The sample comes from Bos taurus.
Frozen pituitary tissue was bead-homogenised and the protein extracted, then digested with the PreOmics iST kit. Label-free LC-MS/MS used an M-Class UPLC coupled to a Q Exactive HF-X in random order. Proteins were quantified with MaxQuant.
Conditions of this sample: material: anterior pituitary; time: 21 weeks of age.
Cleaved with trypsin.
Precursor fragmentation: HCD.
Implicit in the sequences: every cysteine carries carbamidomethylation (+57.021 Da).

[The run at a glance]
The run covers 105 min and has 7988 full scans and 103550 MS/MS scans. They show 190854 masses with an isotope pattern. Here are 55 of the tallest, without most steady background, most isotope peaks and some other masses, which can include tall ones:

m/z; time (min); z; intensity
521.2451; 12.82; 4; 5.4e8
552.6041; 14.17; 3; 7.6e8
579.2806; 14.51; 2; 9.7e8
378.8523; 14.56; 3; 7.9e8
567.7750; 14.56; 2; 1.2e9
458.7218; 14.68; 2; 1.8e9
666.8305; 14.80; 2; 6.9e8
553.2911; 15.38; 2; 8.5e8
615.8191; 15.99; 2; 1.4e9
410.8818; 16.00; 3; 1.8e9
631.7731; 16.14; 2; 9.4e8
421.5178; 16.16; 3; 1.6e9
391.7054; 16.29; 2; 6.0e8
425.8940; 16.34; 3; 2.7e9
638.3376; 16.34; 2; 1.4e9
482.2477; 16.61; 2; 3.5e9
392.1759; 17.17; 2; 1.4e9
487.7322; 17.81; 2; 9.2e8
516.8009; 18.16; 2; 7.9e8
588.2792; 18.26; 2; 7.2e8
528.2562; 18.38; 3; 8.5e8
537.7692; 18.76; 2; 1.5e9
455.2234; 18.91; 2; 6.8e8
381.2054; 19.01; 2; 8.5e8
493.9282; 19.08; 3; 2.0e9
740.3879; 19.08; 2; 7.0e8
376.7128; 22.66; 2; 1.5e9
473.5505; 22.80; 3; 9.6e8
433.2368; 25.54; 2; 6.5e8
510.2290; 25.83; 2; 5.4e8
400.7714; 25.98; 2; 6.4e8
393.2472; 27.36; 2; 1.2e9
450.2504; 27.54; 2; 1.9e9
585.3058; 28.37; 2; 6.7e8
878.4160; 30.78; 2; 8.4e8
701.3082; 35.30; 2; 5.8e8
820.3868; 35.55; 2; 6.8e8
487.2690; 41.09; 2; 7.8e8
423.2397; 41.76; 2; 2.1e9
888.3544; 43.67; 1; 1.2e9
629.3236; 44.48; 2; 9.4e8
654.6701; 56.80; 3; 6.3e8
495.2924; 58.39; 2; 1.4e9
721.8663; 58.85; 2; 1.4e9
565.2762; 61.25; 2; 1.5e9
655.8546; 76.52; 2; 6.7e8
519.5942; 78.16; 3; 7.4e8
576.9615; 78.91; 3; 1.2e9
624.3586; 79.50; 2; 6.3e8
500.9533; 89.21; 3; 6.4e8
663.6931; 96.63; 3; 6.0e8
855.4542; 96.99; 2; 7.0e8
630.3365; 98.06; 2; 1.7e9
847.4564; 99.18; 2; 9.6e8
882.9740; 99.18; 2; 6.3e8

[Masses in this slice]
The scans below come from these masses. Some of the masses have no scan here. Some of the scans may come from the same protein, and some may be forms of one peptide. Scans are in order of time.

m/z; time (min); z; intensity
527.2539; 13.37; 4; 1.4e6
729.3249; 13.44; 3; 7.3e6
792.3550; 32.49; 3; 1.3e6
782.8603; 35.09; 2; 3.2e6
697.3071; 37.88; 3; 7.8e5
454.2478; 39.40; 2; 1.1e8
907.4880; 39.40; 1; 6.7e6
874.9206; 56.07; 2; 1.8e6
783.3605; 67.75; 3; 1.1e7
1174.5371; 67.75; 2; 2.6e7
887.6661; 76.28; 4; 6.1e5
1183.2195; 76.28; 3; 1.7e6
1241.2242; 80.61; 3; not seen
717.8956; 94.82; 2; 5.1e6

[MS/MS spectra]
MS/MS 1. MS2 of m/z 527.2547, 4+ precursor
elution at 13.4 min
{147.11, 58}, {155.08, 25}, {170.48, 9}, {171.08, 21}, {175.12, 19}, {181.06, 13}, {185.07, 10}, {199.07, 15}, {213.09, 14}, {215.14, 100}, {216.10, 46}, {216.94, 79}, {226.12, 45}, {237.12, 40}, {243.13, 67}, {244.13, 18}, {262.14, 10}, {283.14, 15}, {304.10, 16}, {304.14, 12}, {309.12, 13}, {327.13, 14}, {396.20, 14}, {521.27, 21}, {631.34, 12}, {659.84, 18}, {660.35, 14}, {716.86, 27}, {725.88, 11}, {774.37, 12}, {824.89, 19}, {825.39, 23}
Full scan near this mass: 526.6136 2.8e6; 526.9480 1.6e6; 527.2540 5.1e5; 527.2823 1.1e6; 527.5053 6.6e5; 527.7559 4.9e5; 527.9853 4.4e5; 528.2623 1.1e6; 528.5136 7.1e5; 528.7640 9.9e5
Fragment annotation: a2 (215.14) | b2 (243.13) | y1 (147.11) | y14++ iso1 (825.39) | y14++ (824.89) | y2-H2O (244.13) | y7++ (396.20) | y13++ (774.37) | y2 (262.14)
Peptide call: IESQTQEEVRDSKENADK
Confidence: 0.90
Other candidates: none
From: Secretogranin-2 (SCG2, P20616)

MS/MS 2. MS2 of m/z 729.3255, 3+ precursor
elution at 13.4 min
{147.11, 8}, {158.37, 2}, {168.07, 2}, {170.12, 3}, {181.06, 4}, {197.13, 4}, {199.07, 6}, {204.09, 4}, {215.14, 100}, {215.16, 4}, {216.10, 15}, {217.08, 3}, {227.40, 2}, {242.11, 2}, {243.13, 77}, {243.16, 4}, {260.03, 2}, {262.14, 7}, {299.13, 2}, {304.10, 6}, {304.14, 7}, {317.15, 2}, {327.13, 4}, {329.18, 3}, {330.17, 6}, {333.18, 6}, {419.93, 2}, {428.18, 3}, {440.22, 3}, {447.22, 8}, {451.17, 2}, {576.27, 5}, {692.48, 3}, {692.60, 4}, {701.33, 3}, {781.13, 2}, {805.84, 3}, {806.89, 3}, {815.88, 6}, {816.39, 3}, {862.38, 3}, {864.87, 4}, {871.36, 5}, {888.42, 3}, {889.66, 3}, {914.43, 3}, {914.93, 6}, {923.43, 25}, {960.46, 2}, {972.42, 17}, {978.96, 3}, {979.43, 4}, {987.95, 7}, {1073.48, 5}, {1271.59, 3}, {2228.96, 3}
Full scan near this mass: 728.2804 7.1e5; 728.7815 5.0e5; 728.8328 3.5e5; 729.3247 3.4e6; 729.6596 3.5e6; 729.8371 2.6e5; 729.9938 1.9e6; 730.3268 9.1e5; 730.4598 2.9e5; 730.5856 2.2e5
Relative to scan 1, this peptide measures about 79.96 Da heavier. Recurring here: scan 1's b2, y1 and y2. Shifted by that mass, divided by the ion's charge: scan 1's y14++ to 864.87.
Fragment annotation: a2 (215.14) | b2 (243.13) | y16-H3PO4++ (923.43) | y16++ (972.42) | internal SQ (216.10) | y4 (447.22) | y1 (147.11) | y2 (262.14) | y17-H3PO4++ (987.95) | y3 (333.18) | internal ES-H2O (199.07) | b3 (330.17) | y14-H3PO4++ (815.88) | y5 (576.27) | y7 (871.36) | y14++ (864.87) | b13++ (805.84) | y12-H3PO4++ (701.33) | y8-H3PO4 (888.42) | internal ES (217.08) | internal SQT (317.15) | internal SQT-H2O (299.13)
Peptide call: IESQTQEEVRDS(+79.97)KENADK
Confidence: 0.95
Other candidates: none
From: Secretogranin-2 (SCG2, P20616)

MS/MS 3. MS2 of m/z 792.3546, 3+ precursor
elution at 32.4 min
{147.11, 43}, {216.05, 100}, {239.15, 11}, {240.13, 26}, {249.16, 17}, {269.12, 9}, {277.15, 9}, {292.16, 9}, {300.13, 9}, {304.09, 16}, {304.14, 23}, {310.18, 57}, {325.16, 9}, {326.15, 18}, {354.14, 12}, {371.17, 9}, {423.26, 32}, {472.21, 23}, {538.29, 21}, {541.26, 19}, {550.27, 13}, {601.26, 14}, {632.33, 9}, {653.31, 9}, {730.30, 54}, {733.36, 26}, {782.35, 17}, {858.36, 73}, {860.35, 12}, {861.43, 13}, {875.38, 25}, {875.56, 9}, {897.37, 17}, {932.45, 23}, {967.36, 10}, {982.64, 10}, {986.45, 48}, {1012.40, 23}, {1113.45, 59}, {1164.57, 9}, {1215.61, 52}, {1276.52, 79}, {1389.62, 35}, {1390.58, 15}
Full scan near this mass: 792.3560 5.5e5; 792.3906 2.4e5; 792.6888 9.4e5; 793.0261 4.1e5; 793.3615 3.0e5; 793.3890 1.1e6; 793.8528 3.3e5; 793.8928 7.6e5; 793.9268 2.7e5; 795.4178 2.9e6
Fragment annotation: y10 (1276.52) | b7 (858.36) | y9 (1113.45) | y2 (310.18) | b6 (730.30) | b8 (986.45) | y1 (147.11) | y11 (1389.62) | y3 (423.26) | b4 (472.21) | y8 (1012.40) | y4 (538.29) | b9-H2O++ (541.26) | y7 (897.37) | internal LY-CO (249.16) | y6 (782.35) | b5 (601.26) | b9++ (550.27) | y5 (653.31) | internal LY (277.15) | y2-H2O (292.16) | b2-NH3 (269.12)
Peptide call: ERADEEQKLYTDDEDDIYK
Confidence: 0.99
Other candidates: none
From: Secretogranin-2 (SCG2, P20616)

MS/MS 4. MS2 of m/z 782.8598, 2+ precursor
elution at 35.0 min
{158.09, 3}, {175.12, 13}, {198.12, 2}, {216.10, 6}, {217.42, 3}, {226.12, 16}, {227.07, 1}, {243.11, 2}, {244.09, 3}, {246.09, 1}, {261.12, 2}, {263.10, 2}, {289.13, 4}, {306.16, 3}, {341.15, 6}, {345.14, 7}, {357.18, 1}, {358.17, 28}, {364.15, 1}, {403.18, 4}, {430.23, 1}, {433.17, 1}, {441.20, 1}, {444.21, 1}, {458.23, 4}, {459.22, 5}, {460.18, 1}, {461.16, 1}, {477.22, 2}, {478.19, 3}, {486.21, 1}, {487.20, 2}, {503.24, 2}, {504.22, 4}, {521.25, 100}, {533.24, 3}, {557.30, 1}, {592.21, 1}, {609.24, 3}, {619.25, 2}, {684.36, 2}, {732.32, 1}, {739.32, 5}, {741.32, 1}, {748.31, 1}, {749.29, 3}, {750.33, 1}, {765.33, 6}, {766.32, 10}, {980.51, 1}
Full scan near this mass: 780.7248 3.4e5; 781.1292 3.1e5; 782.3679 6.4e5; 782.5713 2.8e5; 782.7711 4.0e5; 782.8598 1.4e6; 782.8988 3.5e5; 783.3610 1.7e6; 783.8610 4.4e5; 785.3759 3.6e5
Fragment annotation: y3 (358.17) | b3 (345.14) | y3-NH3 (341.15) | b2 (216.10) | y4 (459.22) | b4 (458.23) | y2-NH3 (244.09) | y2 (261.12) | y2-H2O (243.11) | b5 (557.30) | b4-NH3 (441.20) | internal NEI (357.18) | y6-H2O (732.32) | a4 (430.23)
Peptide call: TNEIVEEQYTPQN
Confidence: 0.99
Other candidates: none
From: Secretogranin-2 (SCG2, P20616)

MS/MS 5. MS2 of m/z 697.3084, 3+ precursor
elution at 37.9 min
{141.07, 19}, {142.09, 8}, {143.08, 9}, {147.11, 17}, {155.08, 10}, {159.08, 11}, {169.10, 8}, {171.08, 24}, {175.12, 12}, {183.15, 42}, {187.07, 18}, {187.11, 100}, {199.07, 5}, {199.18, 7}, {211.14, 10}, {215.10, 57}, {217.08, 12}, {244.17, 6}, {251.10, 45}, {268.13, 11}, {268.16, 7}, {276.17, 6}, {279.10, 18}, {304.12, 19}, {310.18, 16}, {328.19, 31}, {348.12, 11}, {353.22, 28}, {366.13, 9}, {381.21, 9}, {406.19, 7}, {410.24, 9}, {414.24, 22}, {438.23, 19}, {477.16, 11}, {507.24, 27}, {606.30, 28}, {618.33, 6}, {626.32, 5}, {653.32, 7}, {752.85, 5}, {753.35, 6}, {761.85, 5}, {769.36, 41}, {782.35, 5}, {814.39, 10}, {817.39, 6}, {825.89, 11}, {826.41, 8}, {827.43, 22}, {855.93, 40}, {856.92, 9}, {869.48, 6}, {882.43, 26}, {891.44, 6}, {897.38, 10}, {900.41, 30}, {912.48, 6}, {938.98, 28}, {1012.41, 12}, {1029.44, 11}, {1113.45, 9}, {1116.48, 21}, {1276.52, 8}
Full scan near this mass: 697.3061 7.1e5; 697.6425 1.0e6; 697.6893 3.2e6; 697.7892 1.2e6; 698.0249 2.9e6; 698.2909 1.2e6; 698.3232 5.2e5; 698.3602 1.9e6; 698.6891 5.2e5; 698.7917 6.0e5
Against scan 3, the neutral mass is about 285.14 Da lighter. Recurring here: scan 3's y1, y2, y6, y7, y8, y9 and y10. Shifted by that mass: that scan's b4 to 187.07 (b2 here).
Fragment annotation: b2 (187.07) | y1 (147.11) | y2 (310.18) | y8 (1012.41) | a2 (159.08) | b7 (814.39) | y7 (897.38) | y9 (1113.45) | y10 (1276.52) | y6 (782.35)
Peptide call: ADEEQKLYTDDEDDIYK
Confidence: 0.90
Other candidates: none
From: Secretogranin-2 (SCG2, P20616)
Another precursor seems to contribute: DYSEMYVTCAR [z=2] - y1 (175.12) | b2 (279.10) | b3 (366.13) | y3 (406.19) | y4 (507.24) | y5 (606.30) | y6 (769.36) | y7 (900.41) | y9 (1116.48)

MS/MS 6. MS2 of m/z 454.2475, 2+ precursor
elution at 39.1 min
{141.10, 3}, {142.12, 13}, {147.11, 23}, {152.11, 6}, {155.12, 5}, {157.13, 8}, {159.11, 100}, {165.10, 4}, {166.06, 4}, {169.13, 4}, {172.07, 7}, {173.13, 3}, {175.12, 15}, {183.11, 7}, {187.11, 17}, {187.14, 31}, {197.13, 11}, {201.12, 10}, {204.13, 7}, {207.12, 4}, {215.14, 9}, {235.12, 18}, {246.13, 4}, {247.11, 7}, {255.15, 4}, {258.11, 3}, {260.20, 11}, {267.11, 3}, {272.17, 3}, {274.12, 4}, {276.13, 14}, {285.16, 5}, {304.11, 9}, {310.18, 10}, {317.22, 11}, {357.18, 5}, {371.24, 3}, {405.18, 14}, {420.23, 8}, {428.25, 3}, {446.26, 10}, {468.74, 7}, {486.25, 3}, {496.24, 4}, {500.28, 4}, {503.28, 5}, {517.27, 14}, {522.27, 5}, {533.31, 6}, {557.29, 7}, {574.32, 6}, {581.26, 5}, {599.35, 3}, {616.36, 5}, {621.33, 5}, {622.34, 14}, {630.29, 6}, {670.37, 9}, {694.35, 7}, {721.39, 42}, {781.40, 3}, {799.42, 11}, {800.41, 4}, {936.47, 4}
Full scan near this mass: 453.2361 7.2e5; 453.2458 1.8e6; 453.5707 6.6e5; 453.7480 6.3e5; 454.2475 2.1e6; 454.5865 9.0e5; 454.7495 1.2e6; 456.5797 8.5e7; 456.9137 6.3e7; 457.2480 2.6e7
Fragment annotation: a2 (159.11) | y6 (721.39) | y1 (147.11) | b2 (187.11) | internal FQE (405.18) | y3 (317.22) | y4 (446.26) | y5-NH3 (557.29) | y2 (204.13) | y5 (574.32) | y4-H2O (428.25)
Peptide call: SVFQELGK
Confidence: 0.99
Other candidates: none
From: Secretogranin-2 (SCG2, P20616)

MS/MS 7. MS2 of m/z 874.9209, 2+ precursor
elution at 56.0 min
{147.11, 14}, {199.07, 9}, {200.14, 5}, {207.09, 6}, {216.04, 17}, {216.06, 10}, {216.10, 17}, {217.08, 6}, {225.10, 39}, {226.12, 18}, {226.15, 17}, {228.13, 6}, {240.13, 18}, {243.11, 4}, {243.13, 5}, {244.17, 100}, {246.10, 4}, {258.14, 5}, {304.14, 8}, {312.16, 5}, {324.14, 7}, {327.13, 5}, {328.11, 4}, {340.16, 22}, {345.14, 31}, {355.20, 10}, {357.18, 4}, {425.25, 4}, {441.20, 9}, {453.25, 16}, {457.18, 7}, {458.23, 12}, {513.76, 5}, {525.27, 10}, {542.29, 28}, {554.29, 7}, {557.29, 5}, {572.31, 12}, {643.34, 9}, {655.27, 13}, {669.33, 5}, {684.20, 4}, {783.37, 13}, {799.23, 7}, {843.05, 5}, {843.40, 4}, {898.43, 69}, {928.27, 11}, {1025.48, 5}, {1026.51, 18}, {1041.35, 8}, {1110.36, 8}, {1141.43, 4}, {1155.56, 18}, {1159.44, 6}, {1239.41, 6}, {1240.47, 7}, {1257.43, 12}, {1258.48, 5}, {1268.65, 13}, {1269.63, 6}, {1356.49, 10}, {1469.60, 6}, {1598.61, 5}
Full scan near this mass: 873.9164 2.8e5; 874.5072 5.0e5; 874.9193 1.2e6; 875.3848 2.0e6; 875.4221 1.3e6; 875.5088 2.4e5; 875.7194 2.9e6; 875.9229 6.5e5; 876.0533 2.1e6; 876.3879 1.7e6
Relative to scan 4, the neutral mass is about 184.12 Da heavier. Shared peaks include that scan's b2, b3, b4 and b5. Moved by the same mass: that scan's y3 to 542.29 (y5 here), y4 to 643.34 (y6 here).
Fragment annotation: b3 (345.14) | y5 (542.29) | b2 (216.10) | b4 (458.23) | y5-NH3 (525.27) | b4-NH3 (441.20) | b2-NH3 (199.07) | y6 (643.34) | b5 (557.29) | b3-H2O (327.13) | b3-NH3 (328.11)
Peptide call: TNEIVEEQYTPQNLA
Confidence: 0.90
Other candidates: none
From: Secretogranin-2 (SCG2, P20616)

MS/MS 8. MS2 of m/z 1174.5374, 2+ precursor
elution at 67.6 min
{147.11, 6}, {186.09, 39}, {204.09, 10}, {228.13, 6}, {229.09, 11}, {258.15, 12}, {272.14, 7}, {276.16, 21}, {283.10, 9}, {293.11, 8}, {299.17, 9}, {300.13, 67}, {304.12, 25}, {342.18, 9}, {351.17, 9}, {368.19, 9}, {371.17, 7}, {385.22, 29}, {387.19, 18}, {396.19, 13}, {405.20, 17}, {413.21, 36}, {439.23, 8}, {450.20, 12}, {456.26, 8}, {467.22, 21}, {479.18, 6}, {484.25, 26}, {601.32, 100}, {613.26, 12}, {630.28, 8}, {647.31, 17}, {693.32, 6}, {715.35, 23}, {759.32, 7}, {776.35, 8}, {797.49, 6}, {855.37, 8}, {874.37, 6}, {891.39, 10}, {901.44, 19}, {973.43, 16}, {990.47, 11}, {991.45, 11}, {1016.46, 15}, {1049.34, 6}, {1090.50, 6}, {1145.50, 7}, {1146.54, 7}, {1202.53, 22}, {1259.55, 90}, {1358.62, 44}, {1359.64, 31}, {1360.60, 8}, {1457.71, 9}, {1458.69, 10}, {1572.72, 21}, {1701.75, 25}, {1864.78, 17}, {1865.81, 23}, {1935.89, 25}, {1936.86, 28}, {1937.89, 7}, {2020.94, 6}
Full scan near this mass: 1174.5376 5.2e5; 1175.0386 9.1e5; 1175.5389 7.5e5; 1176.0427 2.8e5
Fragment annotation: y5 (601.32) | y11 (1259.55) | b3 (300.13) | y12 (1358.62) | b2 (186.09) | b4 (413.21) | a4 (385.22) | b5 (484.25) | y17 (1935.89) | y15 (1701.75) | y6 (715.35) | y10 (1202.53) | y14 (1572.72) | y2 (276.16) | b5-NH3 (467.22) | y7 (901.44) | y3-H2O (387.19) | y3 (405.20) | b6 (647.31) | b9-NH3 (973.43) | y8 (1016.46) | b4-NH3 (396.19) | y2-H2O (258.15) | internal NN (229.09) | b9 (990.47) | b8 (891.39) | b3-NH3 (283.10) | internal NIA (299.17) | y13 (1457.71) | internal NNI (342.18) | y11++ (630.28) | internal YE (293.11) | b7 (776.35) | a5 (456.26) | a3 (272.14) | y9 (1145.50) | b7-NH3 (759.32) | b11 (1146.54) | y1 (147.11) | internal AYED (479.18) | internal NI (228.13) | b8-NH3 (874.37)
Peptide call: ANNIAYEDVVGGEDWNPVEEK
Confidence: 0.99
Other candidates: none
From: Secretogranin-2 (SCG2, P20616)

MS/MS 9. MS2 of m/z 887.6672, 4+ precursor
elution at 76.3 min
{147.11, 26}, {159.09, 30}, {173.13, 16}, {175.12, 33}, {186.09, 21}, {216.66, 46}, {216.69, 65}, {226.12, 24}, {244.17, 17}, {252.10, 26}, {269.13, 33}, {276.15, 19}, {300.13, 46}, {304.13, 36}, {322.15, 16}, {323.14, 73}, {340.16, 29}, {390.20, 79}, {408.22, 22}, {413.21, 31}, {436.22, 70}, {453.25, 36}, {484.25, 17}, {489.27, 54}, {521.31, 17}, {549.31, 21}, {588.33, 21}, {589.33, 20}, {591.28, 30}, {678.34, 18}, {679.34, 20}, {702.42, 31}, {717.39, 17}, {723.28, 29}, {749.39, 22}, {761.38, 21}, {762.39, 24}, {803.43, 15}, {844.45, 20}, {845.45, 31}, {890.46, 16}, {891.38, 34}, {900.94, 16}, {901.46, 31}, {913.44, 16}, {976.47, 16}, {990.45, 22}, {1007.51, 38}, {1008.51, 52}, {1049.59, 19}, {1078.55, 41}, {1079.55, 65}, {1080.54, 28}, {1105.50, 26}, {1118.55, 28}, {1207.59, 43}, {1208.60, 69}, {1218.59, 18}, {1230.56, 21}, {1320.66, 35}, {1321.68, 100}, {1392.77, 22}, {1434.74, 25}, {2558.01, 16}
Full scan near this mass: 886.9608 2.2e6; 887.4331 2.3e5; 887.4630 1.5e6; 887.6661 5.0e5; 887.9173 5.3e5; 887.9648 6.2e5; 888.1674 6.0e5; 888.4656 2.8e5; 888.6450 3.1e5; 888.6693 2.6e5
Compared with scan 8, this peptide measures about 1199.58 Da heavier. Shared peaks include that scan's b2, b3, b4, b5, b8 and b9.
Fragment annotation: y7-H2O++ (436.22) | b3 (300.13) | b8 (891.38) | y1 (175.12) | b4 (413.21) | immonium W (159.09) | y9 (1105.50) | b9 (990.45) | b2 (186.09) | y6 (761.38) | y10 (1218.59) | b5 (484.25) | y8 (976.47) | y15++ (900.94) | y5-NH3++ (322.15)
Peptide call: ANNIAYEDVVGGEDWNPVEEKIESQTQEEVR
Confidence: 0.90
Other candidates: none
From: Secretogranin-2 (SCG2, P20616)

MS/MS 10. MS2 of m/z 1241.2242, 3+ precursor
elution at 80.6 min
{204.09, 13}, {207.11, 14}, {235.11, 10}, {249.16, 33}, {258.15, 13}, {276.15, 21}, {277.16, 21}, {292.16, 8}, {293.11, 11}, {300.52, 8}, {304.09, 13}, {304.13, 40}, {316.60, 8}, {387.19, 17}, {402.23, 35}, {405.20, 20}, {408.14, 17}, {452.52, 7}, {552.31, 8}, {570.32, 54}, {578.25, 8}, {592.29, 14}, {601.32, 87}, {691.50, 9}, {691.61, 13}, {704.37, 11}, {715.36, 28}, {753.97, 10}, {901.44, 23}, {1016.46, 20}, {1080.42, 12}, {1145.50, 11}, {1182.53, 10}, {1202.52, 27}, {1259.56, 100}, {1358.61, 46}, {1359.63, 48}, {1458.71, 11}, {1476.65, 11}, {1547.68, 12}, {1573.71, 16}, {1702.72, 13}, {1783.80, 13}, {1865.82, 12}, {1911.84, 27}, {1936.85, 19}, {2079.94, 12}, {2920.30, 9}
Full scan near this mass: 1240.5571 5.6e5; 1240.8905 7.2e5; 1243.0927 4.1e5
Fragment annotation: y11 (1259.56) | y5 (601.32) | y12 iso1 (1359.63) | y12 (1358.61) | a2 (249.16) | y6 (715.36) | y10 (1202.52) | y7 (901.44) | b2 (277.16) | y2 (276.15) | y8 (1016.46) | y3 (405.20) | y3-H2O (387.19) | internal YED (408.14) | internal AY-CO (207.11) | y2-H2O (258.15) | b15 (1783.80) | b9 (1080.42) | y27-NH3++ (1547.68) | internal YE (293.11) | y9 (1145.50) | internal AY (235.11) | internal YK (292.16)
Peptide call: LYTDDEDDIYKANNIAYEDVVGGEDWNPVEEK isolated at M+3
Confidence: 0.90
Other candidates: none
From: Secretogranin-2 (SCG2, P20616)

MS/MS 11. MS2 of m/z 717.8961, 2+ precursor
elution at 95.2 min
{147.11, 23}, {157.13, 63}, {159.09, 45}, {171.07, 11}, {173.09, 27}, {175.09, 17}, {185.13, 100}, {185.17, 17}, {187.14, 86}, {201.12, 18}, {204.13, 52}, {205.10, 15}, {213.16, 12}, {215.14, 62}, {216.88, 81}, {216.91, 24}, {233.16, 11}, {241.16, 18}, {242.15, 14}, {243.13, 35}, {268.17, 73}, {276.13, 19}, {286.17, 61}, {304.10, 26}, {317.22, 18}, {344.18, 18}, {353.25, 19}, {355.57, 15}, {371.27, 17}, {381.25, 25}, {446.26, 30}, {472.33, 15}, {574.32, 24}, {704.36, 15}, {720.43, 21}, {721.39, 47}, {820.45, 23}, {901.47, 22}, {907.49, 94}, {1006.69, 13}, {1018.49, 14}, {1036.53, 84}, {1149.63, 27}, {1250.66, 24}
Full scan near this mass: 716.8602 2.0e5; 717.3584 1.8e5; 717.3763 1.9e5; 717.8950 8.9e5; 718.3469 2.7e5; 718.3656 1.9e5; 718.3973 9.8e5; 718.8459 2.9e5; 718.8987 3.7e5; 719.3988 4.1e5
Compared with scan 6, this peptide measures about 527.30 Da heavier. Recurring here: that scan's y1, y2, y3, y4, y5 and y6.
Fragment annotation: b2 (185.13) | y8 (907.49) | internal TL-CO (187.14) | y9 (1036.53) | b3-H2O (268.17) | a2 (157.13) | internal TL (215.14) | b3 (286.17) | y2 (204.13) | y6 (721.39) | internal LE (243.13) | y4 (446.26) | y10 (1149.63) | internal AT (173.09) | b4-H2O (381.25) | y5 (574.32) | y11 (1250.66) | y1 (147.11) | y7 (820.45) | internal FQ (276.13) | internal TLE (344.18) | y3 (317.22) | y6-NH3 (704.36)
Peptide call: LATLESVFQELGK
Confidence: 0.99
Other candidates: none
From: Secretogranin-2 (SCG2, P20616)

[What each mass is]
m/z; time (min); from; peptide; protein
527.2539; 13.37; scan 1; IESQTQEEVRDSKENADK; SCG2
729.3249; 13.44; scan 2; IESQTQEEVRDS(+79.97)KENADK; SCG2
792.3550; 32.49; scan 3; ERADEEQKLYTDDEDDIYK; SCG2
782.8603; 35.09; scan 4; TNEIVEEQYTPQN; SCG2
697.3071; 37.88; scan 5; ADEEQKLYTDDEDDIYK; SCG2
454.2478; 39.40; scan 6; SVFQELGK; SCG2
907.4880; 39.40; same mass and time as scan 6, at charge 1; SVFQELGK; SCG2
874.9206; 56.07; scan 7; TNEIVEEQYTPQNLA; SCG2
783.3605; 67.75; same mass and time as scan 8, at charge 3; ANNIAYEDVVGGEDWNPVEEK; SCG2
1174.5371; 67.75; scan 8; ANNIAYEDVVGGEDWNPVEEK; SCG2
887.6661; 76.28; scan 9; ANNIAYEDVVGGEDWNPVEEKIESQTQEEVR; SCG2
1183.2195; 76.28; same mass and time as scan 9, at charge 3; ANNIAYEDVVGGEDWNPVEEKIESQTQEEVR; SCG2
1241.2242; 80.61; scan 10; LYTDDEDDIYKANNIAYEDVVGGEDWNPVEEK isolated at M+3; SCG2
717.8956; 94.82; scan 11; LATLESVFQELGK; SCG2

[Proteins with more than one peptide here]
- Scans 1, 2, 3, 4, 5, 6, 7, 8, 9, 10 and 11: 10 peptides of Secretogranin-2 (SCG2, P20616). These scans cover residues 181-206 and 216-273 of its 613 residues.